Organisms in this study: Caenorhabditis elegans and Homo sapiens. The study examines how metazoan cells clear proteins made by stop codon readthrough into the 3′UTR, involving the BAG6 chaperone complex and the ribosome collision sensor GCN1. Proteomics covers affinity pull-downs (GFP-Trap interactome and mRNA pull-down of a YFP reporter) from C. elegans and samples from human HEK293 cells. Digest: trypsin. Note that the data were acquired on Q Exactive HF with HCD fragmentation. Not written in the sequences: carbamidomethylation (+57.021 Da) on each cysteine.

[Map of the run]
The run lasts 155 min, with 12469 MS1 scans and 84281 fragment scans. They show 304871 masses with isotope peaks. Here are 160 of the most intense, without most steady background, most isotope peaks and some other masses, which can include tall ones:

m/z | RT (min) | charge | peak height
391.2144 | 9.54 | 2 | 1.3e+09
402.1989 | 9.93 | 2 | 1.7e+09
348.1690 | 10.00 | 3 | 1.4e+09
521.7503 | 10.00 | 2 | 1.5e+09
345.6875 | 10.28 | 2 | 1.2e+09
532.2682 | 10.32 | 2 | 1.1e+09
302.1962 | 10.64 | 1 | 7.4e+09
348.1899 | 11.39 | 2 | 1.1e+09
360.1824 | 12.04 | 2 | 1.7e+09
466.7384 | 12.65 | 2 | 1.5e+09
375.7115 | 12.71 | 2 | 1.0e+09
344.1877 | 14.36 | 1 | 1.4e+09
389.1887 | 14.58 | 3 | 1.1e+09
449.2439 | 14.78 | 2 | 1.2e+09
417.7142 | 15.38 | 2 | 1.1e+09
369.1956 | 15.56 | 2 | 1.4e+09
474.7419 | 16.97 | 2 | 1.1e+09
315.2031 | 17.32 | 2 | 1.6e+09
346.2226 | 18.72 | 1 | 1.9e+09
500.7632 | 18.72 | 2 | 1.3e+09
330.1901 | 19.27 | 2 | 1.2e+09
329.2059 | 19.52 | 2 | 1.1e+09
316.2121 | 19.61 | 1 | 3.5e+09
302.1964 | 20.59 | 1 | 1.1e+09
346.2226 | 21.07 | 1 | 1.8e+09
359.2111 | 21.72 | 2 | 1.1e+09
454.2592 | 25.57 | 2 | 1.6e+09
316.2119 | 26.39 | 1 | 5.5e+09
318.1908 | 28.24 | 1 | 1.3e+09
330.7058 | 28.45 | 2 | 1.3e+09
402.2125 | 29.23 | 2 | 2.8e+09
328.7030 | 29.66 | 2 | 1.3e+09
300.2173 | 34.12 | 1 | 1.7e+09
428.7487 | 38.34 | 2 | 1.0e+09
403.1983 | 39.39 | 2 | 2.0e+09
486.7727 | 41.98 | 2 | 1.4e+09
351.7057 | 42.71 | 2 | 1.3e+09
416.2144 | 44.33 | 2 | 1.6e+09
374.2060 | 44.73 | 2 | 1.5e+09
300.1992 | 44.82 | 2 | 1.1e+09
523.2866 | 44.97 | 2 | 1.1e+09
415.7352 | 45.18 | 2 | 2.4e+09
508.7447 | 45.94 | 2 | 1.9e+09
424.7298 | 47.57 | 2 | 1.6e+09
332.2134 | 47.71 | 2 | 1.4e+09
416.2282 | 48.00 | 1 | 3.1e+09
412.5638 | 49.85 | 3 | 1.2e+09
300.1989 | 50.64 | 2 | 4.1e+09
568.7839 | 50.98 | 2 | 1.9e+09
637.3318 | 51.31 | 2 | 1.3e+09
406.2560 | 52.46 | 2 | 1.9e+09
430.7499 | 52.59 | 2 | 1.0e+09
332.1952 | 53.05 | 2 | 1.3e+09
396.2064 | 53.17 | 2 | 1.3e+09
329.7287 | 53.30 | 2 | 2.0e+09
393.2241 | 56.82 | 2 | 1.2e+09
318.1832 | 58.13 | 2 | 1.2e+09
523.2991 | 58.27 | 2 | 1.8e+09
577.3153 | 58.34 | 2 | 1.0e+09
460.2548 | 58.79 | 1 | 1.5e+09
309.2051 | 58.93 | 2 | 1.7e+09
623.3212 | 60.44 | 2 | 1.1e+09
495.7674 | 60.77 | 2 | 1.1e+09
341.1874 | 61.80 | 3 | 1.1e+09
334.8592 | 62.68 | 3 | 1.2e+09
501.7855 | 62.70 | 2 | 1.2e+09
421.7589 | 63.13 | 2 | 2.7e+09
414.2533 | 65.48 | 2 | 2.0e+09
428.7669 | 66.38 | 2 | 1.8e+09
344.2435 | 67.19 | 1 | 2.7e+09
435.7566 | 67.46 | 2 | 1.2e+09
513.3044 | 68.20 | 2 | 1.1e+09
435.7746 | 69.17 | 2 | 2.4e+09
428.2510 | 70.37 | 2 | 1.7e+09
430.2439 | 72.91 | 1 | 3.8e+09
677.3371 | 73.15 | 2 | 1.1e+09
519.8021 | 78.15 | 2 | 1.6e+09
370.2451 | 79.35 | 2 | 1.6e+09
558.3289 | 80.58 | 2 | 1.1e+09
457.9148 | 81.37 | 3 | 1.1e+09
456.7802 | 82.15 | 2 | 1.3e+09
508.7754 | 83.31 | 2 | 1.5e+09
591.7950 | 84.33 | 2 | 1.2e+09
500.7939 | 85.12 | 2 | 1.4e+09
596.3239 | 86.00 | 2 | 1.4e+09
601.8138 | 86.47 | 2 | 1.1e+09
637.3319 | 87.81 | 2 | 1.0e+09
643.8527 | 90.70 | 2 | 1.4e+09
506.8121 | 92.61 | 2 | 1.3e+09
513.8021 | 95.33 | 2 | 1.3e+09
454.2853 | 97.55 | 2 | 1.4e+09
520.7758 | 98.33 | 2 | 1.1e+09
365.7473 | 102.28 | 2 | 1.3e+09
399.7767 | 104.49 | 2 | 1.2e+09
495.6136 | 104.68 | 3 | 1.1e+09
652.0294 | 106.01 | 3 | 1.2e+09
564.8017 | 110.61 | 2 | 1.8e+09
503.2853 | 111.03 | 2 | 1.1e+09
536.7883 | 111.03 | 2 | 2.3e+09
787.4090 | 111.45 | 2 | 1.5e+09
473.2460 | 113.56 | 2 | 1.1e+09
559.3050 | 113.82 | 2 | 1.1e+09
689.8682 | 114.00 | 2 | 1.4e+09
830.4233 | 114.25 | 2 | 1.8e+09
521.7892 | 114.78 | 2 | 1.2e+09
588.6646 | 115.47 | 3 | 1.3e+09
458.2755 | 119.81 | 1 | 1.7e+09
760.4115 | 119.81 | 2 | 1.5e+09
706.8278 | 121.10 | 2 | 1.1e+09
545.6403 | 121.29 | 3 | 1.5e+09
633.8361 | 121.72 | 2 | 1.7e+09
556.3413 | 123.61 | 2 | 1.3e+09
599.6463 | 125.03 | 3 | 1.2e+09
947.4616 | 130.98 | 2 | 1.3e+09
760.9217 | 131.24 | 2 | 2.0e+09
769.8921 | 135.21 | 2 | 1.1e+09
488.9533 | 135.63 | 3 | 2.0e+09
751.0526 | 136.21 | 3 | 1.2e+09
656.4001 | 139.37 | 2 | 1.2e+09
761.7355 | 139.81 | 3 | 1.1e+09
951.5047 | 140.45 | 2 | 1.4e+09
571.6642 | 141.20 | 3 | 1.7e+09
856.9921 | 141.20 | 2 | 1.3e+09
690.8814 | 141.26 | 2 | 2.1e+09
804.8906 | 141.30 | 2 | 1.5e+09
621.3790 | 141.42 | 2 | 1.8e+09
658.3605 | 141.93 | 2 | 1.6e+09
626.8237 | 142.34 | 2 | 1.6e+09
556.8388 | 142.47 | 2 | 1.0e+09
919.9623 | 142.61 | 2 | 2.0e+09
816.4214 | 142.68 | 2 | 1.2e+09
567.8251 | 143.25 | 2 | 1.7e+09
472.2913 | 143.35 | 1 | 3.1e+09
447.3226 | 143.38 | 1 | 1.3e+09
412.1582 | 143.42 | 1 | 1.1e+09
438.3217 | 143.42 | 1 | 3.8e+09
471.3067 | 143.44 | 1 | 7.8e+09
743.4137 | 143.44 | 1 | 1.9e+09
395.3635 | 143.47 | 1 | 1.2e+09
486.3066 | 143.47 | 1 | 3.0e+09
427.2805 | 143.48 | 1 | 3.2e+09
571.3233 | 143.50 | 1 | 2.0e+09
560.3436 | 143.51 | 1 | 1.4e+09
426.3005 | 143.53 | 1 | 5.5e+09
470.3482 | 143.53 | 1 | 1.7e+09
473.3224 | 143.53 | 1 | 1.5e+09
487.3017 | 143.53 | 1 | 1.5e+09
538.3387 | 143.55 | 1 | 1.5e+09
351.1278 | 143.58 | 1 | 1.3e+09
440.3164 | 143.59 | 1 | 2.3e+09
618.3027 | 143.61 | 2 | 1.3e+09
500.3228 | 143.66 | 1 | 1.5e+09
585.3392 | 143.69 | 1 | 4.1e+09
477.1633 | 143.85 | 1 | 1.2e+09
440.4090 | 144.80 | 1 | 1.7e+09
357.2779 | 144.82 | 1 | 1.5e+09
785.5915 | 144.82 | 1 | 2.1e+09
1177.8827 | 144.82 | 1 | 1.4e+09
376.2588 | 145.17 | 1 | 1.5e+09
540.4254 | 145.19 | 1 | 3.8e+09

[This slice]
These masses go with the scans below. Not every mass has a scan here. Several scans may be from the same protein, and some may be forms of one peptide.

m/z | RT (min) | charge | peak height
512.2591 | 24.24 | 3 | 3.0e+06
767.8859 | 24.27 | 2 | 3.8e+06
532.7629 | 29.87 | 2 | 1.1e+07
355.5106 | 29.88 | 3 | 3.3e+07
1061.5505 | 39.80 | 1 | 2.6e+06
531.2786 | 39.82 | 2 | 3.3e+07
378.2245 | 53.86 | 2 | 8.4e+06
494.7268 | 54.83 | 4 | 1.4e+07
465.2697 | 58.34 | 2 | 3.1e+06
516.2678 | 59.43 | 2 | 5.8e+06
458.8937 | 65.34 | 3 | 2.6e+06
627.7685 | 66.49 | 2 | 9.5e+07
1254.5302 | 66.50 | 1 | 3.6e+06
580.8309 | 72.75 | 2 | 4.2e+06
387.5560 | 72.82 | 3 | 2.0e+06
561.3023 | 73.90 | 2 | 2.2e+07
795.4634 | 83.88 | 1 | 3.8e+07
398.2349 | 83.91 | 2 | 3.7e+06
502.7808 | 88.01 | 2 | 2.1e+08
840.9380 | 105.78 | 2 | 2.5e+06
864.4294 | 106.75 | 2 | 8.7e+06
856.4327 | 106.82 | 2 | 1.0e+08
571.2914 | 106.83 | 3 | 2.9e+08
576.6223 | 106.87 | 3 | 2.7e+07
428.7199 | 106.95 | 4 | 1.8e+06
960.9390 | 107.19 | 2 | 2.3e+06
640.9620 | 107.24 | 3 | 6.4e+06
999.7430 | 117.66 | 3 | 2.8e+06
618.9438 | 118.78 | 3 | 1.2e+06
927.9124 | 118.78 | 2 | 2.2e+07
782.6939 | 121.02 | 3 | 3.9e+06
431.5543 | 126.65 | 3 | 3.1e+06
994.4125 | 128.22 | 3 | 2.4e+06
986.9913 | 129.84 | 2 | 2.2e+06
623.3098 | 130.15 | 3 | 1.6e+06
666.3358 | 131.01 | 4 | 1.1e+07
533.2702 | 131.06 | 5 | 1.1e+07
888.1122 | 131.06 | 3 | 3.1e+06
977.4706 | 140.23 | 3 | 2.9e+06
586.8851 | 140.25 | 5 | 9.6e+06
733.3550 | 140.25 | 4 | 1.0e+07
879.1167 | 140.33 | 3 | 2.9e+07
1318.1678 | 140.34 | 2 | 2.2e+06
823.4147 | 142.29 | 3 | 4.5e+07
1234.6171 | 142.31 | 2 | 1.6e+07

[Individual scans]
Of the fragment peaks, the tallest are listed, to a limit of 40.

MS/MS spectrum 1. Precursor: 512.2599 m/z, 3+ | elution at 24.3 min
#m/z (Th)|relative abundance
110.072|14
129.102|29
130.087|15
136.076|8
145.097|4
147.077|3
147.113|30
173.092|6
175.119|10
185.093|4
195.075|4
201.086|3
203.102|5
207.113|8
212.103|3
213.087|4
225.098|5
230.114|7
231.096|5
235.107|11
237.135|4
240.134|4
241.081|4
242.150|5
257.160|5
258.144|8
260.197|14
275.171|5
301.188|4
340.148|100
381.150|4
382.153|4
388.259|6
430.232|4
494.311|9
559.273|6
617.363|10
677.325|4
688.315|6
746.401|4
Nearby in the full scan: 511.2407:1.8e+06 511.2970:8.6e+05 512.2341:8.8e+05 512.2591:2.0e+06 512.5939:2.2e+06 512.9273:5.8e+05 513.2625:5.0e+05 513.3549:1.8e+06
Explained peaks: 147.113 y1 +K, 275.171 y2 +Q, 388.259 y3 +I, 617.363 y5 +TQ, 746.401 y6 +E, 430.232 b4, 559.273 b5 +E, 688.315 b6 +E, 129.102 y1-H2O, 130.087 y1-NH3, 257.160 y2-H2O, 258.144 y2-NH3
Putative peptide: KTEAEETETQIQK
How sure: 99%
From: Probable U3 small nucleolar RNA-associated protein 11 (C16C10.2, Q09462)

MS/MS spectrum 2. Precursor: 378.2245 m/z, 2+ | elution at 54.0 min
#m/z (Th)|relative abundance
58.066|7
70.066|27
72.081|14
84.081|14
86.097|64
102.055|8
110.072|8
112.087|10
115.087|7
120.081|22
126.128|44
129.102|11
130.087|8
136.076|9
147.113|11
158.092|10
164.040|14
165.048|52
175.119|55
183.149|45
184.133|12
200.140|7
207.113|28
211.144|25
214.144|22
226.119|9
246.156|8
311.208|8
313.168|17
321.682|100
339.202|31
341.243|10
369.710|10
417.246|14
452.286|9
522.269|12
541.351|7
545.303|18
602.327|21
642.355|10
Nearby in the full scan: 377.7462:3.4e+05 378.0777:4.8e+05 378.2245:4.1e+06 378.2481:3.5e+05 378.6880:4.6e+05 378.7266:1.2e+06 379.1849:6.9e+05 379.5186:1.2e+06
Explained peaks: 175.119 y1 +R, 246.156 y2 +A, 545.303 y5 +EGL, 642.355 y6 +P, 321.682 y6²⁺, 211.144 b2 +IP, 158.092 y1-NH3, 313.168 y6-NH3²⁺, 183.149 a2, 369.710 p-NH3²⁺, 70.066 P immonium, 86.097 L/I immonium, 102.055 E immonium, 112.087 R-NH3 immonium
Putative peptide: IPEGLAR
How sure: 25%
Close rivals: GIAPIER [5%]; GLAPLER [5%]; something else [65%]

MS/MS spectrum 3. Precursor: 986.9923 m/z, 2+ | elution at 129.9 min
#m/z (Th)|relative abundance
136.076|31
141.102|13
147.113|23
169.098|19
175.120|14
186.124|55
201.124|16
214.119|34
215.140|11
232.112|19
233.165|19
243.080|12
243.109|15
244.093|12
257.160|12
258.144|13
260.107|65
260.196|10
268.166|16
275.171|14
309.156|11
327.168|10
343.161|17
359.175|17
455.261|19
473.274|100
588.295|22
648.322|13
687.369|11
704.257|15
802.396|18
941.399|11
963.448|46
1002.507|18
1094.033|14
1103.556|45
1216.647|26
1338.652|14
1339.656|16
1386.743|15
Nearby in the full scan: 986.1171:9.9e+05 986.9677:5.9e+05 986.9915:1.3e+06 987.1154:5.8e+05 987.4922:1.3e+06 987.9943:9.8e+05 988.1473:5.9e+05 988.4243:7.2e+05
Explained peaks: 147.113 y1 +K, 275.171 y2 +Q, 473.274 y4 +PT, 588.295 y5 +D, 687.369 y6 +V, 802.396 y7 +D, 1002.507 y9 +SL, 1103.556 y10 +T, 1216.647 y11 +I, 1386.743 y13 +GL, 214.119 b2 +NV, 343.161 b3 +E, 257.160 y2-H2O, 258.144 y2-NH3, 455.261 y4-H2O, 186.124 a2, 201.124 internal SL, 215.140 internal IT, 309.156 internal PTQ-H2O, 327.168 internal PTQ
Putative peptide: NVEDEGLITSLDVDPTQK
How sure: 99%
From: ABC transporter domain-containing protein (wht-5, Q19585)

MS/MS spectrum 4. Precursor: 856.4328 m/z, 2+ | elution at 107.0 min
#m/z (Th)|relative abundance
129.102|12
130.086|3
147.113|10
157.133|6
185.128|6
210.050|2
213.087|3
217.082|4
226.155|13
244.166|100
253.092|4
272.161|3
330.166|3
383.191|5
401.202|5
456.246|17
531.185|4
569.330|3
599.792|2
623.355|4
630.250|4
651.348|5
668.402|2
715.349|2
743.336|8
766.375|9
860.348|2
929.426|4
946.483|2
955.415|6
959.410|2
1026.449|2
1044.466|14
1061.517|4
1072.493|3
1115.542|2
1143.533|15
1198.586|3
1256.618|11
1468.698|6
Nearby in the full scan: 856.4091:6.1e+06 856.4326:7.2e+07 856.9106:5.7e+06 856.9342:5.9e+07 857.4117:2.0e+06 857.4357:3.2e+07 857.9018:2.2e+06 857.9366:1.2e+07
Explained peaks: 147.113 y1 +K, 244.166 y2 +P, 456.246 y4 +PD, 569.330 y5 +I, 668.402 y6 +V, 946.483 y8 +YD, 1061.517 y9 +D, 1198.586 y10 +H, 599.792 y10²⁺, 185.128 b2 +AL, 272.161 b3 +S, 401.202 b4 +E, 651.348 b6 +LH, 766.375 b7 +D, 1044.466 b9 +YD, 1143.533 b10 +V, 1256.618 b11 +I, 1468.698 b13 +PD, 129.102 y1-H2O, 130.086 y1-NH3, 226.155 y2-H2O, 383.191 b4-H2O, 1026.449 b9-H2O, 157.133 a2, 623.355 a6, 1115.542 a10, 213.087 internal PD, 217.082 internal SE, 253.092 internal HD, 330.166 internal LSE, 531.185 internal HDYD
Putative peptide: ALSELHDYDVIPDPK
How sure: 99%
From: Cytochrome c oxidase subunit 5A, mitochondrial (cox-5A, P55954)

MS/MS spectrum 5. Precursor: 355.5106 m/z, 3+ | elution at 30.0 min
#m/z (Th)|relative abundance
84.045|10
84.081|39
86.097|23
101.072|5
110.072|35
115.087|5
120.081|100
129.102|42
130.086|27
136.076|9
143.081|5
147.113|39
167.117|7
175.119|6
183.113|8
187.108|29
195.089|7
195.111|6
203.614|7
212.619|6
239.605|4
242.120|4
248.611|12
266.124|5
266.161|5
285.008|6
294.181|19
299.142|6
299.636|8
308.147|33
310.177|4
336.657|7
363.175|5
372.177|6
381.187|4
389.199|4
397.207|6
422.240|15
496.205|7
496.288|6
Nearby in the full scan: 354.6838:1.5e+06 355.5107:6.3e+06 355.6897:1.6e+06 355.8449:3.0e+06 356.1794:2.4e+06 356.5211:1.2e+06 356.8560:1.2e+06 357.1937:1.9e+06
Explained peaks: 147.113 y1 +K, 294.181 y2 +F, 183.113 y3²⁺ +A, 422.240 y4 +G, 266.161 b2 +HK, 381.187 b3 +D, 248.611 b4²⁺ +D, 129.102 y1-H2O, 130.086 y1-NH3, 363.175 b3-H2O, 239.605 b4-H2O²⁺, 84.081 K-NH3 immonium, 110.072 H immonium, 120.081 F immonium
Putative peptide: HKDDFGAFK
How sure: 99%
From: Calreticulin (crt-1, P27798)

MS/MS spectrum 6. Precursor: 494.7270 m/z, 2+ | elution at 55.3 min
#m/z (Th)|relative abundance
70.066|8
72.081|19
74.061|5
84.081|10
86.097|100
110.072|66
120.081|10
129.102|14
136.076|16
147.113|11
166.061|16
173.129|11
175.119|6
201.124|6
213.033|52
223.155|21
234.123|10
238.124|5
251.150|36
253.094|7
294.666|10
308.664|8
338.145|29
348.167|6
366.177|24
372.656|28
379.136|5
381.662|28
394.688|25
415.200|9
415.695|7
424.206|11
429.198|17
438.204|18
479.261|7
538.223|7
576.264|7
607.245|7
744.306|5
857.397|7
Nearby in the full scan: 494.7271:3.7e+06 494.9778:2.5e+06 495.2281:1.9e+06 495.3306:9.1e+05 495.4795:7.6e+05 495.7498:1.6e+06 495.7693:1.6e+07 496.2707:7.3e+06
Explained peaks: -
Putative peptide: none found

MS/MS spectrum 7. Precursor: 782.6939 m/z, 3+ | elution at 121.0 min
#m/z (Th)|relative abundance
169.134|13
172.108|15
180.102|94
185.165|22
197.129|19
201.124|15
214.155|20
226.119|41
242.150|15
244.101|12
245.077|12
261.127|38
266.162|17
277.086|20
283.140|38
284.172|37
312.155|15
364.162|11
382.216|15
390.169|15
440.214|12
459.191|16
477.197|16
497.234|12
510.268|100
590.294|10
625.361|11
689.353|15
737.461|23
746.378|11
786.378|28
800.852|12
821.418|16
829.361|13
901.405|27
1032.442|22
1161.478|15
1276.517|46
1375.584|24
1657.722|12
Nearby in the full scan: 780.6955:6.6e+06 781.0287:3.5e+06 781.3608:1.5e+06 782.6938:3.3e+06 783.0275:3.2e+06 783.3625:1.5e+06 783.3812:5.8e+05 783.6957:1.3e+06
Explained peaks: 284.172 y2 +HK, 510.268 y4 +PE, 786.378 y6 +FE, 901.405 y7 +D, 1032.442 y8 +M, 1161.478 y9 +E, 1276.517 y10 +D, 1375.584 y11 +V, 800.852 y13²⁺ +PQ, 1657.722 y14 +G, 829.361 y14²⁺, 261.127 b2 +LM[+15.9949], 390.169 b3 +E, 477.197 b4 +S, 689.353 b6 +LV, 746.378 b7 +G, 266.162 y2-H2O, 197.129 b2-CH4SO, 459.191 b4-H2O, 201.124 internal SL, 226.119 internal PQ, 245.077 internal DE, 277.086 internal M[+15.9949]E, 283.140 internal GPQ, 364.162 internal PEH, 440.214 internal PQVD
Putative peptide: LM[+15.9949]ESLVGPQVDEMDFEPEHK
How sure: 99%
From: RNA helicase (C24H12.4, O17157)

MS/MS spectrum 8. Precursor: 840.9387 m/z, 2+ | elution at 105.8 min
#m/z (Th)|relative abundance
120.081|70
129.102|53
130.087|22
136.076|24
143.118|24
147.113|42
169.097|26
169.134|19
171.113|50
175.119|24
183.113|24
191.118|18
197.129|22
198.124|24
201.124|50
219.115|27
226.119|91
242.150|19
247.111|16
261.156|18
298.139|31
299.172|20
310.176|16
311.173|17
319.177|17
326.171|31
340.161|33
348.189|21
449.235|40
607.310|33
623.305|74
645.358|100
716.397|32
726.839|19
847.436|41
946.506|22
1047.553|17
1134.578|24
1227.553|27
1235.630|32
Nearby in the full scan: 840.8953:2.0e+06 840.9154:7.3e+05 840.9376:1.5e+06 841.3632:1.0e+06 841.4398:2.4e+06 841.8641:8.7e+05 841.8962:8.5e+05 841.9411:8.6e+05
Explained peaks: 147.113 y1 +K, 261.156 y2 +N, 348.189 y3 +S, 449.235 y4 +T, 645.358 y6 +PV, 716.397 y7 +A, 847.436 y8 +M, 946.506 y9 +V, 1047.553 y10 +T, 1134.578 y11 +S, 1235.630 y12 +T, 171.113 b2 +VA, 242.150 b3 +A, 299.172 b4 +G, 129.102 y1-H2O, 130.087 y1-NH3, 143.118 a2, 169.097 internal AP, 169.134 internal PV-CO, 183.113 internal TV-H2O, 197.129 internal PV, 201.124 internal TV, 120.081 F immonium
Putative peptide: VAAGFTSTVMAPVTSNK
How sure: 99%
From: Peptidyl-prolyl cis-trans isomerase 4 (cyn-4, P52012)

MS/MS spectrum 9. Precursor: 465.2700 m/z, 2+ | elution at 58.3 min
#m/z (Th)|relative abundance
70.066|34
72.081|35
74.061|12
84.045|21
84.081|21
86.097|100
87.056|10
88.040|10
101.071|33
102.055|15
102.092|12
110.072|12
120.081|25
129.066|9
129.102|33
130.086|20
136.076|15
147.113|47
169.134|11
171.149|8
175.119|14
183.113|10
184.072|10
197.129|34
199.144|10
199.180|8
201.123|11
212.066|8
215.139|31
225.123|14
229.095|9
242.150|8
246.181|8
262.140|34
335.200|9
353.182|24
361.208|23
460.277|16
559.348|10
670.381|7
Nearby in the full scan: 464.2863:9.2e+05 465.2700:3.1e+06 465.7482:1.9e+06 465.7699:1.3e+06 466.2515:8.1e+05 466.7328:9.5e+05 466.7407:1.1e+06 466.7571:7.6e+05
Explained peaks: 147.113 y1 +K, 262.140 y2 +D, 361.208 y3 +V, 460.277 y4 +V, 559.348 y5 +V, 129.102 y1-H2O, 130.086 y1-NH3, 670.381 y6-NH3, 335.200 y6-H2O²⁺, 225.123 b2-H2O, 353.182 b3-H2O, 102.055 a1, 215.139 a2, 171.149 internal VV-CO, 199.144 internal VV, 242.150 internal LQ, 72.081 V immonium, 84.045 E-H2O immonium, 84.081 K-NH3 immonium, 86.097 L/I immonium, 88.040 D immonium, 101.071 Q immonium
Putative peptide: ELQVVVDK
How sure: 95%
From: Probable U3 small nucleolar RNA-associated protein 11 (C16C10.2, Q09462)

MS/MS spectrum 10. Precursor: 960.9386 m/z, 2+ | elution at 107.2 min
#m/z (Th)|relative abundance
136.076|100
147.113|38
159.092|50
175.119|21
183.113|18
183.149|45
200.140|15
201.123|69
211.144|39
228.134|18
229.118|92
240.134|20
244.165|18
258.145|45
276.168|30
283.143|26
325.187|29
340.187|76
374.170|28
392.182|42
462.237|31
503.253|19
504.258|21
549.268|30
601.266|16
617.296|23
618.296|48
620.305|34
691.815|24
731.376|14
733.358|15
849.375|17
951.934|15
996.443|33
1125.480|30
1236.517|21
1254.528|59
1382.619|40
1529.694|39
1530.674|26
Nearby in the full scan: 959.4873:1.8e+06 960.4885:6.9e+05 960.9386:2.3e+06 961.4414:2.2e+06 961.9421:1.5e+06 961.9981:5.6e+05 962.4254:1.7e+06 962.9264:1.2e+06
Explained peaks: 147.113 y1 +K, 462.237 y3 +WE, 549.268 y4 +S, 620.305 y5 +A, 849.375 y7 +ND, 996.443 y8 +F, 1125.480 y9 +E, 1254.528 y10 +E, 1382.619 y11 +K, 691.815 y11²⁺, 1529.694 y12 +F, 229.118 b2 +EV, 392.182 b3 +Y, 258.145 y2-H2O, 1236.517 y10-H2O, 374.170 b3-H2O, 201.123 a2, 951.934 p-H2O²⁺, 136.076 Y immonium, 159.092 W immonium
Putative peptide: EVYFKEEFNDASWEK
How sure: 99%
From: Calreticulin (crt-1, P27798)

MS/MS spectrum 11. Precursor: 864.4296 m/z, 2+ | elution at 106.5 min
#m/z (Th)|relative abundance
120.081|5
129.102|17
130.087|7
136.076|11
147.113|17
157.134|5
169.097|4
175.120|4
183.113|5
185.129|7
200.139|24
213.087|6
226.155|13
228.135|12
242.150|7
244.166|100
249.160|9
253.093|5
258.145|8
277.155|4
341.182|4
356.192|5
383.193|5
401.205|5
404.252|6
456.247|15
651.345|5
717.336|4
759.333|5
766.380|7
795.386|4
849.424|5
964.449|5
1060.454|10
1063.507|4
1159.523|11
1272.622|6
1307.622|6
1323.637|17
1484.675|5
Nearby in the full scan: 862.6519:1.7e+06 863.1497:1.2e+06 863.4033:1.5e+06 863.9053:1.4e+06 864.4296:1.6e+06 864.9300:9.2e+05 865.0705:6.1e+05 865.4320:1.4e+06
Explained peaks: -
Putative peptide: none found

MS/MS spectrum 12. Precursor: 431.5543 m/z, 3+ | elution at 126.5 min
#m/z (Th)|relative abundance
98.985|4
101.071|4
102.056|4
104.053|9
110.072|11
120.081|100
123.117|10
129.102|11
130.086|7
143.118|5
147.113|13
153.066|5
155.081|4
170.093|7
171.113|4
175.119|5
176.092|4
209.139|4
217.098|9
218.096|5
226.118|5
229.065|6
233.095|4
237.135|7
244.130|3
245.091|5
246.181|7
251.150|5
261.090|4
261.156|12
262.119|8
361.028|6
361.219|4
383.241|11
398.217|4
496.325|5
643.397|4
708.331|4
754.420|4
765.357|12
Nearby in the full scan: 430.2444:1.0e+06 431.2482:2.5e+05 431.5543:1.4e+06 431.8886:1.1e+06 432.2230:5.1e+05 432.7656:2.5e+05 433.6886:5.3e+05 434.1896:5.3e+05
Explained peaks: 147.113 y1 +K, 246.181 y2 +V, 383.241 y3 +H, 496.325 y4 +L, 643.397 y5 +F, 262.119 b2 +FN, 129.102 y1-H2O, 130.086 y1-NH3, 754.420 y6-NH3, 245.091 b2-NH3, 209.139 internal HV-CO, 233.095 internal ME-CO, 237.135 internal HV, 251.150 internal LH, 261.090 internal ME, 398.217 internal FLH, 101.071 Q immonium, 102.056 E immonium, 104.053 M immonium, 110.072 H immonium, 120.081 F immonium
Putative peptide: FNMEQFLHVK
How sure: 99%
From: Peptidyl-prolyl cis-trans isomerase 4 (cyn-4, P52012)

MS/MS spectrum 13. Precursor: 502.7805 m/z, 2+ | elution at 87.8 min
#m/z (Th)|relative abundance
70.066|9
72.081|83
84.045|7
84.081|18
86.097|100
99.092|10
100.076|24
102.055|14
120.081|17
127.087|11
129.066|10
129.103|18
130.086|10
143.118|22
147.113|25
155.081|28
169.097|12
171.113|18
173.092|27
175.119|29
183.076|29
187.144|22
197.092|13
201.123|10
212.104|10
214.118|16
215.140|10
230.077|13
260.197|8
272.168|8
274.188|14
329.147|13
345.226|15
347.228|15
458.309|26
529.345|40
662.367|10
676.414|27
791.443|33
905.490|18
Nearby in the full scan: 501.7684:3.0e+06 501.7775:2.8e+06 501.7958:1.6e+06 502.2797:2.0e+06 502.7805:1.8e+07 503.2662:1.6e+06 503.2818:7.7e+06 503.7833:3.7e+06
Explained peaks: 175.119 y1 +R, 274.188 y2 +V, 345.226 y3 +A, 458.309 y4 +L, 529.345 y5 +A, 676.414 y6 +F, 791.443 y7 +D, 905.490 y8 +N, 214.118 b2 +VN, 329.147 b3 +D, 197.092 b2-NH3, 143.118 internal AV-CO, 171.113 internal AV, 230.077 internal ND, 72.081 V immonium, 86.097 L/I immonium, 120.081 F immonium
Putative peptide: VNDFALAVR
How sure: 99%
From: Cytochrome c oxidase subunit 5A, mitochondrial (cox-5A, P55954)

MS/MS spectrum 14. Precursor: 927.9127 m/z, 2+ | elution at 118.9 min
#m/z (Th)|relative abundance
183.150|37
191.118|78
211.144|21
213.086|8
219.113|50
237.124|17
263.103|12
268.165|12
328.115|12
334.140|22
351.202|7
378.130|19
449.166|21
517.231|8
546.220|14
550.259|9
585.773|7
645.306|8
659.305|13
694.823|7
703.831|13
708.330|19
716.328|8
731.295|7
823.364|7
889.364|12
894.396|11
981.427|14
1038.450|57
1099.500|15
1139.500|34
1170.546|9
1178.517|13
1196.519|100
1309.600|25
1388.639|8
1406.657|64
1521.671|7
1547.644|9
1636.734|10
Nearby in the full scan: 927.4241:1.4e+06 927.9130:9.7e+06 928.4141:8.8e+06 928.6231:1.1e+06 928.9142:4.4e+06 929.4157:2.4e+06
Explained peaks: 237.124 y2 +FA, 708.330 y6, 823.364 y7 +D, 894.396 y8 +A, 981.427 y9 +S, 1038.450 y10 +G, 1139.500 y11 +T, 1196.519 y12 +G, 1309.600 y13 +L, 1406.657 y14 +P, 703.831 y14²⁺, 1521.671 y15 +D, 219.113 b2 +AF, 334.140 b3 +D, 449.166 b4 +D, 546.220 b5 +P, 659.305 b6 +L, 716.328 b7 +G, 1178.517 y12-H2O, 1388.639 y14-H2O, 694.823 y14-H2O²⁺, 191.118 a2, 183.150 internal PL-CO, 211.144 internal PL, 213.086 internal DP, 263.103 internal FD, 268.165 internal PLG, 328.115 internal DDP, 378.130 internal FDD
Putative peptide: AFDDPLGTGSADREDAFA
How sure: 99%
From: Pre-mRNA-splicing factor 8 homolog (prp-8, P34369)

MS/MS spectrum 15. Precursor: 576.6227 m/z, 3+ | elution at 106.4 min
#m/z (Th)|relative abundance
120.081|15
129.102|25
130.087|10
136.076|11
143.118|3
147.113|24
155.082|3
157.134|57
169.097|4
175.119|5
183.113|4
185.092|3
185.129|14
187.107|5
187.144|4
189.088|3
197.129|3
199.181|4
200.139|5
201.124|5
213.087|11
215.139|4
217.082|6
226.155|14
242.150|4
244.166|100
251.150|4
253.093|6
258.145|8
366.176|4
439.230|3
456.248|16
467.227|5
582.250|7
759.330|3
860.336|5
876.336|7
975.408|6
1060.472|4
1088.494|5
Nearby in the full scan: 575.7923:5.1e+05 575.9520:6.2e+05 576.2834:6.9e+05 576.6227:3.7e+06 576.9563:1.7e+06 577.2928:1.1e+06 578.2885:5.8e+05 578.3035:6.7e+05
Explained peaks: 147.113 y1 +K, 244.166 y2 +P, 456.248 y4 +PD, 185.129 b2 +AL, 129.102 y1-H2O, 130.087 y1-NH3, 226.155 y2-H2O, 157.134 a2, 183.113 internal LS-H2O, 185.092 internal PD-CO, 189.088 internal SE-CO, 201.124 internal LS, 213.087 internal PD, 217.082 internal SE, 136.076 Y immonium
Putative peptide: ALSELH[+15.9949]DYDVIPDPK
How sure: 30%
Close rivals: something else [70%]
From: Cytochrome c oxidase subunit 5A, mitochondrial (cox-5A, P55954), if the peptide is right

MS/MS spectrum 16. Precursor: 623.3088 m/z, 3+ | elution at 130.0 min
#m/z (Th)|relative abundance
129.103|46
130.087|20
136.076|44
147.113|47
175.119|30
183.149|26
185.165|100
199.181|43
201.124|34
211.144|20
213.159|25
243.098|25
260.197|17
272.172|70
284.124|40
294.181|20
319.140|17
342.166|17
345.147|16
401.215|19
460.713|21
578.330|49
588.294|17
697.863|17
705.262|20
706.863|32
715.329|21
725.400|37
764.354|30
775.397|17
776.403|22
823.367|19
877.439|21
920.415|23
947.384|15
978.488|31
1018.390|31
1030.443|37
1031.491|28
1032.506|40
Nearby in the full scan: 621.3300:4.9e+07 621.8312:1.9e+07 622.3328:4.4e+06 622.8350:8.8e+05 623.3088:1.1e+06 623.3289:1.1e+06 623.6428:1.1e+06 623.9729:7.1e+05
Explained peaks: 147.113 y1 +K, 260.197 y2 +I, 578.330 y5 +GFN, 725.400 y6 +F, 715.329 b6, 1030.443 b9 +EAD, 129.103 y1-H2O, 130.087 y1-NH3
Putative peptide: KNVEEDEADLFGFNIK
How sure: 90%
From: UDP-Glucose Glycoprotein glucosylTransferase (uggt-1, Q9GPA0)

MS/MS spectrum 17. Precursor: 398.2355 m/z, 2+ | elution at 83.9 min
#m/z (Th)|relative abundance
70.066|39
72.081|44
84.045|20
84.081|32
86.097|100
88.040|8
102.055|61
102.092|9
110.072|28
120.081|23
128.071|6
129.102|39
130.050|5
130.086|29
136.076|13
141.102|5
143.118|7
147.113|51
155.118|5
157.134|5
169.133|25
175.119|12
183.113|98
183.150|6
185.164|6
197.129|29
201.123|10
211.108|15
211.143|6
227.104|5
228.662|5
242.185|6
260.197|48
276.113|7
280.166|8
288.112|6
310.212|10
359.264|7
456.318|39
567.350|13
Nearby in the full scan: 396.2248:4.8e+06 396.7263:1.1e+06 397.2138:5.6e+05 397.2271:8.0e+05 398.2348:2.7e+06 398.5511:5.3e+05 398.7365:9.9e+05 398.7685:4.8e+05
Explained peaks: 147.113 y1 +K, 260.197 y2 +L, 359.264 y3 +V, 456.318 y4 +P, 228.662 y4²⁺, 211.108 b2 +[-17.0265]-QV, 129.102 y1-H2O, 130.086 y1-NH3, 242.185 y2-H2O, 567.350 y5-H2O, 84.045 a1, 183.113 a2, 169.133 internal PV-CO, 197.129 internal PV, 227.104 internal EP, 310.212 internal PVL, 70.066 P immonium, 72.081 V immonium, 84.081 K-NH3 immonium, 86.097 L/I immonium, 102.055 E immonium
Putative peptide: [-17.0265]-QVEPVLK
How sure: 99%
From: Cytochrome c oxidase subunit 5A, mitochondrial (cox-5A, P55954)

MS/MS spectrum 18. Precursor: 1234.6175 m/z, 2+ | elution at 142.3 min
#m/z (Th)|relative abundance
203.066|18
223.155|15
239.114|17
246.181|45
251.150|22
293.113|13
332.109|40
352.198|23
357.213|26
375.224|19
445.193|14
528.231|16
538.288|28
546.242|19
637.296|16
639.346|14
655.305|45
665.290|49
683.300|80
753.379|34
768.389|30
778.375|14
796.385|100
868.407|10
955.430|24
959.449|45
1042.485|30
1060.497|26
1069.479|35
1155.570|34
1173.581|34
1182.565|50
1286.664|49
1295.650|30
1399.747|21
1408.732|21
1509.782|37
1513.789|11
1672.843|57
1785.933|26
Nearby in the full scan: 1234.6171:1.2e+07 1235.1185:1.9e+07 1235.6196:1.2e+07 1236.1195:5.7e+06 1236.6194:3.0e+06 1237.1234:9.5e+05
Explained peaks: 246.181 y2 +VK, 375.224 y3 +E, 538.288 y4 +Y, 753.379 y6 +NT, 868.407 y7 +D, 955.430 y8 +S, 1069.479 y9 +N, 1182.565 y10 +L, 1295.650 y11 +I, 1408.732 y12 +L, 1509.782 y13 +T, 1672.843 y14 +Y, 1785.933 y15 +L, 203.066 b2 +SD, 332.109 b3 +E, 445.193 b4 +L, 546.242 b5 +T, 683.300 b6 +H, 796.385 b7 +L, 959.449 b8 +Y, 1060.497 b9 +T, 1173.581 b10 +L, 1286.664 b11 +I, 1399.747 b12 +L, 1513.789 b13 +N, 357.213 y3-H2O, 528.231 b5-H2O, 665.290 b6-H2O, 778.375 b7-H2O, 1042.485 b9-H2O, 1155.570 b10-H2O, 655.305 a6, 768.389 a7, 223.155 internal HL-CO, 239.114 internal TH, 251.150 internal HL, 293.113 internal YE, 352.198 internal LTH
Putative peptide: SDELTHLYTLILNSDNTYEVK
How sure: 99%
From: Calreticulin (crt-1, P27798)

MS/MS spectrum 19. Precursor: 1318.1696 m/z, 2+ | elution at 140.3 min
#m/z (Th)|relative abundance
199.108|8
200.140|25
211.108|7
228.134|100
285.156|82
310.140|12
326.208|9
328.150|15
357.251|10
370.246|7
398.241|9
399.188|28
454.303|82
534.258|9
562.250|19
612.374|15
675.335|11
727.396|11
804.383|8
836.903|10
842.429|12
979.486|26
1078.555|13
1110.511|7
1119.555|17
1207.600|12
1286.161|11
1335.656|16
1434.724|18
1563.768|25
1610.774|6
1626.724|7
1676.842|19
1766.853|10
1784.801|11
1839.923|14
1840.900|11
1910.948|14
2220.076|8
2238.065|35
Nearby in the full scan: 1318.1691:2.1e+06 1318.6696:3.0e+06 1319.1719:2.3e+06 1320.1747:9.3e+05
Explained peaks: 357.251 y3 +PIK, 454.303 y4 +P, 612.374 y6 +GT, 727.396 y7 +D, 842.429 y8 +D, 979.486 y9 +H, 1078.555 y10 +V, 1207.600 y11 +E, 1335.656 y12 +Q, 1434.724 y13 +V, 1563.768 y14 +E, 1676.842 y15 +I, 1839.923 y16 +Y, 1910.948 y17 +A, 2238.065 y20 +PTE, 1119.555 y20²⁺, 228.134 b2 +NI, 285.156 b3 +G, 398.241 b4 +L, 2220.076 y20-H2O, 211.108 b2-NH3, 200.140 a2, 370.246 a4, 199.108 internal PT, 310.140 internal PTE-H2O, 328.150 internal PTE, 399.188 internal PTEA, 562.250 internal PTEAY, 675.335 internal PTEAYI
Putative peptide: NIGLPTEAYIEVQEVHDDGTPPIK
How sure: 99%
From: 26S proteasome non-ATPase regulatory subunit 7 (rpn-8, O61792)

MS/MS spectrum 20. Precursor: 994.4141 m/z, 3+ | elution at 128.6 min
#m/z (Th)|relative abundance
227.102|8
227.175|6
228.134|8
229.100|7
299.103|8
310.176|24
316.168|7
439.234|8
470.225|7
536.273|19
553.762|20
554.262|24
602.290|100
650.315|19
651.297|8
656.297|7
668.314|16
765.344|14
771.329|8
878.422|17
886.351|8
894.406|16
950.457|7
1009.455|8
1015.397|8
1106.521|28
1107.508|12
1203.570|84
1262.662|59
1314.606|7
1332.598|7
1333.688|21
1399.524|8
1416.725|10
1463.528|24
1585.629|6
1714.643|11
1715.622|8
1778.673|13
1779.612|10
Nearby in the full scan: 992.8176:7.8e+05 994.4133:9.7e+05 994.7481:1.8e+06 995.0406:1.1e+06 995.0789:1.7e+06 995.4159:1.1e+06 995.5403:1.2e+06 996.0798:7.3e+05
Explained peaks: 310.176 y2 +YK, 536.273 y4 +PE, 650.315 y5 +N, 765.344 y6 +D, 878.422 y7 +I, 1009.455 y8 +M, 1106.521 y9 +P, 553.762 y9²⁺, 1203.570 y10 +P, 602.290 y10²⁺, 1332.598 y11 +E, 470.225 b4, 656.297 b5 +W, 771.329 b6 +D, 886.351 b7 +D, 1015.397 b8 +E, 1463.528 b12, 1778.673 b14 +WE, 1314.606 y11-H2O, 227.102 b4-NH3²⁺, 1399.524 b12-CH4SO, 1714.643 b14-CH4SO, 229.100 internal PM, 439.234 internal PPMI, 554.262 internal PPMID
Putative peptide: KPEDWDDEM[+15.9949]DGEWEPPMIDNPEYK
How sure: 99%
From: Calreticulin (crt-1, P27798)

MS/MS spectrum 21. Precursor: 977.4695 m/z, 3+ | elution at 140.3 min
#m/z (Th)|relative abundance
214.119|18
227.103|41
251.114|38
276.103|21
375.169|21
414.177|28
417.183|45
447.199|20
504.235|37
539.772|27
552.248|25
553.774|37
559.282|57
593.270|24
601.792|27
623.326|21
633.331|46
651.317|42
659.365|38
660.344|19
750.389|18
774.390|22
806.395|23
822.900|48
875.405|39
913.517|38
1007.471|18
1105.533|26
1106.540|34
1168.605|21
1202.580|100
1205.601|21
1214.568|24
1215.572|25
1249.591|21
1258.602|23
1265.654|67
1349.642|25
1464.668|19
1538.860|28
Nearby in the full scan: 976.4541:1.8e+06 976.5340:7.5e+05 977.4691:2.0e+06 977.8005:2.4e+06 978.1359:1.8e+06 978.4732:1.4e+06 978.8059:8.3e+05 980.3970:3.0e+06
Explained peaks: 659.365 y5, 774.390 y6 +D, 1105.533 y9 +ETT, 1202.580 y10 +P, 601.792 y10²⁺, 1349.642 y11 +F, 1464.668 y12 +D, 1249.591 y21²⁺, 806.395 b7, 1007.471 b9 +SN, 504.235 b9²⁺, 1106.540 b10 +V, 553.774 b10²⁺, 1205.601 b11 +V, 593.270 y10-NH3²⁺, 552.248 b5-H2O, 875.405 b8-H2O, 651.317 b12-H2O²⁺, 214.119 internal NV, 227.103 internal PE
Putative peptide: GIDFHHVSNVVNFDFPETTDAYIHR
How sure: 90%
From: RNA helicase (C24H12.4, O17157)

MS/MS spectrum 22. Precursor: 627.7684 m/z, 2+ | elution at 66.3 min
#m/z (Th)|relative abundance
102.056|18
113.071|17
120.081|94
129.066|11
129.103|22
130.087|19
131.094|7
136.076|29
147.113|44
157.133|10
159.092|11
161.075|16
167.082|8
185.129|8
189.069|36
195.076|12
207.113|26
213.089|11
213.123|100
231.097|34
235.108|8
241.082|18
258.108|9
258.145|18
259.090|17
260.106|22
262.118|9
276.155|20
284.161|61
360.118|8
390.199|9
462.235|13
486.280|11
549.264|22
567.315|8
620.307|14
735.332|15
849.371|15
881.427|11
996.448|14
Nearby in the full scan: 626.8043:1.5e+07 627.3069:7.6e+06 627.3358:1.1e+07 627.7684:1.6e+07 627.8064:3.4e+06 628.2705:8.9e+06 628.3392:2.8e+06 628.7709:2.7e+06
Relative to scan 10, the neutral mass is about 666.34 Da lighter. The peaks in common include that scan's y1, y3, y4, y5, y7 and y8.
Explained peaks: 147.113 y1 +K, 276.155 y2 +E, 462.235 y3 +W, 549.264 y4 +S, 620.307 y5 +A, 735.332 y6 +D, 849.371 y7 +N, 996.448 y8 +F, 259.090 b2 +EE, 129.103 y1-H2O, 130.087 y1-NH3, 258.145 y2-H2O, 241.082 b2-H2O, 102.056 a1, 231.097 a2, 262.118 internal FN, 120.081 F immonium, 159.092 W immonium
Putative peptide: EEFNDASWEK
How sure: 99%
From: Calreticulin (crt-1, P27798)

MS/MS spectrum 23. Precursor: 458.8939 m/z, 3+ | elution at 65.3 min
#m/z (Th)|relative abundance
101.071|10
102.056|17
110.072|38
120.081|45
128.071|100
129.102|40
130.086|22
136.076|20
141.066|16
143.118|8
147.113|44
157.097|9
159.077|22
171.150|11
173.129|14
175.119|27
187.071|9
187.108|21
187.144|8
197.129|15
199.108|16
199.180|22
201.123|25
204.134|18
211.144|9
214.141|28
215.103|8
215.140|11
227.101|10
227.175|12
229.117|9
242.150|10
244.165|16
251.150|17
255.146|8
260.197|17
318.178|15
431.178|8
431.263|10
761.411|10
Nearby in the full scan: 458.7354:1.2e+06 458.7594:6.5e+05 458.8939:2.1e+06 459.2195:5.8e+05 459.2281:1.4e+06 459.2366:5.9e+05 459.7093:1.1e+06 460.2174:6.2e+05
Explained peaks: 147.113 y1 +K, 204.134 y2 +G, 318.178 y3 +N, 431.263 y4 +L, 187.071 b2 +GE, 129.102 y1-H2O, 130.086 y1-NH3, 187.108 y2-NH3, 159.077 a2, 102.056 E immonium, 110.072 H immonium, 120.081 F immonium
Putative peptide: GELHFADSSLNGK
How sure: 85%
Close rivals: something else [15%]
From: Probable U3 small nucleolar RNA-associated protein 11 (C16C10.2, Q09462)

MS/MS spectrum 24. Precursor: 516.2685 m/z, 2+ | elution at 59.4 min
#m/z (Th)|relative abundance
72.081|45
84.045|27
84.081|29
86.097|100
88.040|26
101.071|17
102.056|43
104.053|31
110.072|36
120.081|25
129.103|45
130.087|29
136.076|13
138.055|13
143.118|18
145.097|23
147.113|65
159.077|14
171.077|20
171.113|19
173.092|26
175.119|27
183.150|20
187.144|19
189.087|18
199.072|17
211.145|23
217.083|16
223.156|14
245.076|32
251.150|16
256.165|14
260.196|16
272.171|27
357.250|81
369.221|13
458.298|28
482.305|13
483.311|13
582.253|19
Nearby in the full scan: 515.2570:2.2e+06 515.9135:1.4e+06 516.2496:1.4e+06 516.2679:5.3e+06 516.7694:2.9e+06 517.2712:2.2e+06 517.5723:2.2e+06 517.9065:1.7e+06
Explained peaks: 147.113 y1 +K, 260.196 y2 +L, 357.250 y3 +P, 458.298 y4 +T, 217.083 b2 +ES, 129.103 y1-H2O, 130.087 y1-NH3, 199.072 b2-H2O, 102.056 a1, 189.087 a2, 84.045 E-H2O immonium, 84.081 K-NH3 immonium, 86.097 L/I immonium, 88.040 D immonium
Putative peptide: ESDELTPLK
How sure: 99%
From: UDP-Glucose Glycoprotein glucosylTransferase (uggt-1, Q9GPA0)

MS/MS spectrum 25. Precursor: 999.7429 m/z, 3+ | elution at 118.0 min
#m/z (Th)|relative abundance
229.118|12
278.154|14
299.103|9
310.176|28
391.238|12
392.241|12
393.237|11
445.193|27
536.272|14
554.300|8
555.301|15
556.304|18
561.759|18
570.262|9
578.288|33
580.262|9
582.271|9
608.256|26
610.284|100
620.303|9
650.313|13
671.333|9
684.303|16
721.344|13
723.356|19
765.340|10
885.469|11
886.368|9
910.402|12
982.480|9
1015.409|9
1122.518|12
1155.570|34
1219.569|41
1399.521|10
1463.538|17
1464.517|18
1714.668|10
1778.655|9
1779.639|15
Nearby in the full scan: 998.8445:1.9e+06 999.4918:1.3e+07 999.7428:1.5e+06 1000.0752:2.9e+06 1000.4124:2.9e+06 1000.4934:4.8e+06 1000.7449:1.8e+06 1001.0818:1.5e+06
Against scan 20, this peptide measures about 15.99 Da heavier. The peaks in common include scan 20's b7, b8, b12, b14, y2, y4, y5 and y6. Shifted by that mass, divided by the ion's charge: scan 20's y9 to 1122.518, y9²⁺ to 561.759, y10 to 1219.569, y10²⁺ to 610.284.
Explained peaks: 310.176 y2 +YK, 536.272 y4 +PE, 650.313 y5 +N, 765.340 y6 +D, 1122.518 y9 +PM[+15.9949]I, 561.759 y9²⁺, 1219.569 y10 +P, 610.284 y10²⁺, 886.368 b7, 1015.409 b8 +E, 1463.538 b12, 1778.655 b14 +WE, 1155.570 y10-CH4SO, 578.288 y10-CH4SO²⁺, 229.118 internal ID, 570.262 internal PPM[+15.9949]ID, 684.303 internal PPM[+15.9949]IDN
Putative peptide: KPEDWDDEM[+15.9949]DGEWEPPM[+15.9949]IDNPEYK
How sure: 90%
From: Calreticulin (crt-1, P27798)

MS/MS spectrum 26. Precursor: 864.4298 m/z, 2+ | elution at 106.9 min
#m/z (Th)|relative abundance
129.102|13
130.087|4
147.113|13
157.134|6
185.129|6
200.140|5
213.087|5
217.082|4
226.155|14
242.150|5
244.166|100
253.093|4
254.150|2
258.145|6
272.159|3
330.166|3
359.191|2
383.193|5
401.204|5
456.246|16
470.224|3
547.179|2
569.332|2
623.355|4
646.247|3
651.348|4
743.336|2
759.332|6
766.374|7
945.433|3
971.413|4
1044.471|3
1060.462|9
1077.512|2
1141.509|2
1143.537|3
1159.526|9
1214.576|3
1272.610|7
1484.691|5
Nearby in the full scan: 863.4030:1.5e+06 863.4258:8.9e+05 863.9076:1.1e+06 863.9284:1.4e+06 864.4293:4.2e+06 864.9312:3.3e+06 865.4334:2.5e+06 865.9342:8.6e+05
Explained peaks: -
Putative peptide: no confident match

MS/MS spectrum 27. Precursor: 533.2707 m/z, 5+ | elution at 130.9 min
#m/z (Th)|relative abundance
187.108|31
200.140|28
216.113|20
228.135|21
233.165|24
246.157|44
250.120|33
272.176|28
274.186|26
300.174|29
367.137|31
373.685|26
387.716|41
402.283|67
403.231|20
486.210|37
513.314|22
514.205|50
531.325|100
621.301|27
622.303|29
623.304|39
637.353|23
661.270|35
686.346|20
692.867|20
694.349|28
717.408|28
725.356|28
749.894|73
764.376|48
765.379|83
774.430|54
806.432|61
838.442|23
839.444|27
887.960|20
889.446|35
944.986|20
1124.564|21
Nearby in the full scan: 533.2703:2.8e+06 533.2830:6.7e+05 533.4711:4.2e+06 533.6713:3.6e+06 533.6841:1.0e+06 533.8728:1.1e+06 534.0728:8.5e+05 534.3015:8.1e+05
Explained peaks: 402.283 y3 +VRK, 531.325 y4 +E, 717.408 y5 +W, 774.430 y6 +G, 387.716 y6²⁺, 889.446 y7 +D, 692.867 y11²⁺, 749.894 y12²⁺ +N, 806.432 y13²⁺ +L, 887.960 y14²⁺ +Y, 944.986 y15²⁺ +N, 514.205 b4, 661.270 b5 +F, 513.314 y4-H2O, 486.210 a4, 200.140 internal IN-CO, 228.135 internal IN, 367.137 internal DNH
Putative peptide: FDNHFINYLNRPEIDGWEVRK
How sure: 99%
From: Cytochrome c oxidase subunit 5A, mitochondrial (cox-5A, P55954)

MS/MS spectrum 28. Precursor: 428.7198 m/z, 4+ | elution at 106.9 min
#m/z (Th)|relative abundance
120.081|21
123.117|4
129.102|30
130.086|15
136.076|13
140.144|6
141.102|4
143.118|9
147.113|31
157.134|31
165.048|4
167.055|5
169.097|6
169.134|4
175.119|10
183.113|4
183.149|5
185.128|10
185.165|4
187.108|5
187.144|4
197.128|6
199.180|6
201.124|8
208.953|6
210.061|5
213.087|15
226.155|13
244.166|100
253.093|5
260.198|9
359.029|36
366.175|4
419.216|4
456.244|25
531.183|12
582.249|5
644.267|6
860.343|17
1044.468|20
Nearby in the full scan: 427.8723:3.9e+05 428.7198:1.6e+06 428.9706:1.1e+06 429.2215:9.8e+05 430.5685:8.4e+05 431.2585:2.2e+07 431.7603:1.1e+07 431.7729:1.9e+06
Same neutral mass as scan 4, at another charge and at about the same time. The peaks in common include that scan's b2, b9, y1, y2 and y4.
Explained peaks: 147.113 y1 +K, 244.166 y2 +P, 456.244 y4 +PD, 185.128 b2 +AL, 1044.468 b9, 129.102 y1-H2O, 130.086 y1-NH3, 226.155 y2-H2O, 157.134 a2, 183.113 internal LS-H2O, 201.124 internal LS, 213.087 internal PD, 253.093 internal HD, 366.175 internal LHD, 531.183 internal HDYD, 136.076 Y immonium
Putative peptide: ALSELHDYDVIPDPK
How sure: 90%
From: Cytochrome c oxidase subunit 5A, mitochondrial (cox-5A, P55954)

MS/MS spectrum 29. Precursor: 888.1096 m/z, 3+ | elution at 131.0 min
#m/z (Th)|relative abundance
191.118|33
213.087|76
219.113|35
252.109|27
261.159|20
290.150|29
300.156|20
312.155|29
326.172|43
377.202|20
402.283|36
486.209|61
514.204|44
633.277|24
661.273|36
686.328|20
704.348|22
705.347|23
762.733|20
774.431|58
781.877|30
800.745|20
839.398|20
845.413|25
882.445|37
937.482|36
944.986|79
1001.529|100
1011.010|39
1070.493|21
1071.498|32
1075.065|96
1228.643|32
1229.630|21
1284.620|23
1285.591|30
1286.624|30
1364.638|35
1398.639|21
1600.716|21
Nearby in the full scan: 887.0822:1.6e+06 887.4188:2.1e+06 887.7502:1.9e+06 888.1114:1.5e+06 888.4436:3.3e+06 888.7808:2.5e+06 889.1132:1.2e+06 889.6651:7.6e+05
Same neutral mass as scan 27, in a different charge state and at about the same time. The peaks in common include that scan's b4, b5, y3, y6 and y15²⁺.
Explained peaks: 402.283 y3 +VRK, 774.431 y6 +GWE, 1228.643 y10, 944.986 y15²⁺, 1001.529 y16²⁺ +I, 1075.065 y17²⁺ +F, 762.733 y18³⁺ +H, 800.745 y19³⁺ +N, 514.204 b4, 661.273 b5 +F, 486.209 a4, 633.277 a5, 882.445 p-NH3³⁺
Putative peptide: FDNHFINYLNRPEIDGWEVRK
How sure: 90%
From: Cytochrome c oxidase subunit 5A, mitochondrial (cox-5A, P55954)

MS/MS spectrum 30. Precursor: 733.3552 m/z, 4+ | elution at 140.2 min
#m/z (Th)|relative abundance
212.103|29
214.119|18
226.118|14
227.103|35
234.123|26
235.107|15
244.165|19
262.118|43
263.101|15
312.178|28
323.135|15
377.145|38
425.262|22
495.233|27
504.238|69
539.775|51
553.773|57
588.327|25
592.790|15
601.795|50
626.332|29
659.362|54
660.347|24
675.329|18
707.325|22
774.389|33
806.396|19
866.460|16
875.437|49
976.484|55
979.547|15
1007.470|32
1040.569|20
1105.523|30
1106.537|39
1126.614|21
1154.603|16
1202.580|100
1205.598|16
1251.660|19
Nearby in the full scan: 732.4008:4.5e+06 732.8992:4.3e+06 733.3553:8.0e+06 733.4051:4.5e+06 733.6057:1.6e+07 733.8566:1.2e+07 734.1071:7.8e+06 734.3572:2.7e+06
Same neutral mass as scan 21, in a different charge state and at about the same time. Shared peaks include that scan's b10, b10²⁺, b11, y5, y6, y9, y10 and y10²⁺.
Explained peaks: 312.178 y2 +HR, 425.262 y3 +I, 588.327 y4 +Y, 659.362 y5 +A, 774.389 y6 +D, 875.437 y7 +T, 976.484 y8 +T, 1105.523 y9 +E, 1202.580 y10 +P, 601.795 y10²⁺, 675.329 y11²⁺ +F, 707.325 b6, 806.396 b7 +V, 1007.470 b9 +SN, 504.238 b9²⁺, 1106.537 b10 +V, 553.773 b10²⁺, 1205.598 b11 +V, 592.790 y10-H2O²⁺, 495.233 b9-H2O²⁺, 214.119 internal NV, 227.103 internal PE, 234.123 internal NF-CO, 235.107 internal AY, 262.118 internal NF, 263.101 internal DF, 377.145 internal NFD
Putative peptide: GIDFHHVSNVVNFDFPETTDAYIHR
How sure: 99%
From: RNA helicase (C24H12.4, O17157)

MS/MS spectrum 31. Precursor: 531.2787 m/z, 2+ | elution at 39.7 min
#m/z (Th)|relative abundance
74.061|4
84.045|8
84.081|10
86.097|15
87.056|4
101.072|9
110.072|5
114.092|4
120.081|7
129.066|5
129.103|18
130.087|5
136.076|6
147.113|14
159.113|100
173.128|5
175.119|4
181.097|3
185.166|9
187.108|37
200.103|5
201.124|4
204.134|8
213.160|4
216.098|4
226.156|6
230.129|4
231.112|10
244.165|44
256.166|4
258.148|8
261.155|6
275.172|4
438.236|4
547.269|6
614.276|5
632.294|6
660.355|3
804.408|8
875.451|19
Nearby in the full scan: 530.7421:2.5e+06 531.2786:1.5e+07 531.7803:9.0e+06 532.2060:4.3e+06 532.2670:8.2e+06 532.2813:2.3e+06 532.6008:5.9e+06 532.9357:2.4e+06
Explained peaks: 147.113 y1 +K, 244.165 y2 +P, 547.269 y5 +TSD, 660.355 y6 +L, 804.408 y8 +GS, 875.451 y9 +A, 187.108 b2 +SV, 258.148 b3 +A, 129.103 y1-H2O, 130.087 y1-NH3, 226.156 y2-H2O, 159.113 a2, 101.072 internal AG-CO, 129.066 internal AG, 173.128 internal SL-CO, 201.124 internal SL, 216.098 internal AGS, 74.061 T immonium, 84.081 K-NH3 immonium, 86.097 L/I immonium
Putative peptide: SVAGSLTSDPK
How sure: 99%
From: ABC transporter domain-containing protein (abcf-2, G5EFG4)

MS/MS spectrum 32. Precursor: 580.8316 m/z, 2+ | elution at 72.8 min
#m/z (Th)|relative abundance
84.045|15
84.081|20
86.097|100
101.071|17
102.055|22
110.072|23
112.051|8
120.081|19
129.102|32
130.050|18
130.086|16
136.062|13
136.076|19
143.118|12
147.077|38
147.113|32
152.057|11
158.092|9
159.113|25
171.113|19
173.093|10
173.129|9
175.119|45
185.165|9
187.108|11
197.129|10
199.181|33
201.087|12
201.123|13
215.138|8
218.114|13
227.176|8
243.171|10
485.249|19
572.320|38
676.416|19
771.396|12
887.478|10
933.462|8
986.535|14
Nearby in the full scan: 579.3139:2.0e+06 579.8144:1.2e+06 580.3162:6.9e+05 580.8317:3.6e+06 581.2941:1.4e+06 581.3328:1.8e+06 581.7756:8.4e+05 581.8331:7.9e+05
Compared with scan 13, the neutral mass is about 156.10 Da heavier. Shared peaks include scan 13's y1 and y6. Shifted by that mass: that scan's b3 to 485.249 (b4 here).
Explained peaks: 175.119 y1 +R, 676.416 y6, 485.249 b4, 887.478 b8, 158.092 y1-NH3, 572.320 p-NH3²⁺, 86.097 L/I immonium, 120.081 F immonium
Putative peptide: RVNDFALAVR
How sure: 90%
From: Cytochrome c oxidase subunit 5A, mitochondrial (cox-5A, P55954)

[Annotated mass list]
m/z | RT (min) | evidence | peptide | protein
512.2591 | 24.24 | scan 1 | KTEAEETETQIQK | C16C10.2
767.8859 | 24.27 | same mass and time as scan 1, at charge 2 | KTEAEETETQIQK | C16C10.2
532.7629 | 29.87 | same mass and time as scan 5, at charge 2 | HKDDFGAFK | crt-1
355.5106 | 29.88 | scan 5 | HKDDFGAFK | crt-1
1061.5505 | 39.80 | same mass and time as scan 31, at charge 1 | SVAGSLTSDPK | abcf-2
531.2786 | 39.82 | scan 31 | SVAGSLTSDPK | abcf-2
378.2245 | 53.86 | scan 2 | IPEGLAR (only a guess) | -
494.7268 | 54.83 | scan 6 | unknown | -
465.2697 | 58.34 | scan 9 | ELQVVVDK | C16C10.2
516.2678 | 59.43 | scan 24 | ESDELTPLK | uggt-1
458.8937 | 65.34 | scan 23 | GELHFADSSLNGK | C16C10.2
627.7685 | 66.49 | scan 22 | EEFNDASWEK | crt-1
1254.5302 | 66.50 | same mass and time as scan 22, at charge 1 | EEFNDASWEK | crt-1
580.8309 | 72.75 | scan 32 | RVNDFALAVR | cox-5A
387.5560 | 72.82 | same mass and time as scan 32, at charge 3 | RVNDFALAVR | cox-5A
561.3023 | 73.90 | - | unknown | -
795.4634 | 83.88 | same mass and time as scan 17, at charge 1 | [-17.0265]-QVEPVLK | cox-5A
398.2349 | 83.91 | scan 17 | [-17.0265]-QVEPVLK | cox-5A
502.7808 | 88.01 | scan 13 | VNDFALAVR | cox-5A
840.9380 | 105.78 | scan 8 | VAAGFTSTVMAPVTSNK | cyn-4
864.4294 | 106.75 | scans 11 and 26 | unknown | -
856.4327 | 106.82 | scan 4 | ALSELHDYDVIPDPK | cox-5A
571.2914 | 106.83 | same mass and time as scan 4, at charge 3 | ALSELHDYDVIPDPK | cox-5A
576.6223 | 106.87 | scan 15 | ALSELH[+15.9949]DYDVIPDPK (only a guess) | cox-5A, if the peptide is right
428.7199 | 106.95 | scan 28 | ALSELHDYDVIPDPK | cox-5A
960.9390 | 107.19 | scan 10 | EVYFKEEFNDASWEK | crt-1
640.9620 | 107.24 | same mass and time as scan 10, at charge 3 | EVYFKEEFNDASWEK | crt-1
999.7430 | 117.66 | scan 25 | KPEDWDDEM[+15.9949]DGEWEPPM[+15.9949]IDNPEYK | crt-1
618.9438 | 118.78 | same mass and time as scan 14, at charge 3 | AFDDPLGTGSADREDAFA | prp-8
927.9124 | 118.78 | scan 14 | AFDDPLGTGSADREDAFA | prp-8
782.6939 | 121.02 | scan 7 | LM[+15.9949]ESLVGPQVDEMDFEPEHK | C24H12.4
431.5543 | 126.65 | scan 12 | FNMEQFLHVK | cyn-4
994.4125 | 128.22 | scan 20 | KPEDWDDEM[+15.9949]DGEWEPPMIDNPEYK | crt-1
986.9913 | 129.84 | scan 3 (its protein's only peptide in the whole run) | NVEDEGLITSLDVDPTQK | wht-5 (rests on one peptide)
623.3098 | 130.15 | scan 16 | KNVEEDEADLFGFNIK | uggt-1
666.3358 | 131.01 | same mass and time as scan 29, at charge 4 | FDNHFINYLNRPEIDGWEVRK | cox-5A
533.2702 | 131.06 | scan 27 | FDNHFINYLNRPEIDGWEVRK | cox-5A
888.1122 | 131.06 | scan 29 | FDNHFINYLNRPEIDGWEVRK | cox-5A
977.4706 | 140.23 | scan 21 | GIDFHHVSNVVNFDFPETTDAYIHR | C24H12.4
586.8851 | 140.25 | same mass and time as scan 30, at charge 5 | GIDFHHVSNVVNFDFPETTDAYIHR | C24H12.4
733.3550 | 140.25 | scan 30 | GIDFHHVSNVVNFDFPETTDAYIHR | C24H12.4
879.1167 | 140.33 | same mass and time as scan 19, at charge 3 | NIGLPTEAYIEVQEVHDDGTPPIK | rpn-8
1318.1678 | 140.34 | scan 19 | NIGLPTEAYIEVQEVHDDGTPPIK | rpn-8
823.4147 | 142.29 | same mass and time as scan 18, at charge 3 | SDELTHLYTLILNSDNTYEVK | crt-1
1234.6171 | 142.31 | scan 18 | SDELTHLYTLILNSDNTYEVK | crt-1

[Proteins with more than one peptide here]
- Scans 1, 9 and 23: 3 peptides of Probable U3 small nucleolar RNA-associated protein 11 (C16C10.2, Q09462). These scans cover residues 86-98, 125-137 and 216-223 of its 262 residues.
- Scans 4, 13, 17, 27, 28, 29 and 32: 5 peptides of Cytochrome c oxidase subunit 5A, mitochondrial (cox-5A, P55954). These scans cover residues 44-79, 90-99 and 124-130 of its 174 residues. Scan 15 may belong here too.
- Scans 5, 10, 18, 20, 22 and 25: 5 peptides of Calreticulin (crt-1, P27798). These scans cover residues 16-30, 37-45, 160-180 and 244-267 of its 395 residues.
- Scans 7, 21 and 30: 2 peptides of RNA helicase (C24H12.4, O17157). These scans cover residues 70-89 and 438-462 of its 634 residues.
- Scans 8 and 12: 2 peptides of Peptidyl-prolyl cis-trans isomerase 4 (cyn-4, P52012). These scans cover residues 170-179 and 246-262 of its 523 residues.
- Scans 16 and 24: 2 peptides of UDP-Glucose Glycoprotein glucosylTransferase (uggt-1, Q9GPA0). These scans cover residues 236-251 and 273-281 of its 1493 residues.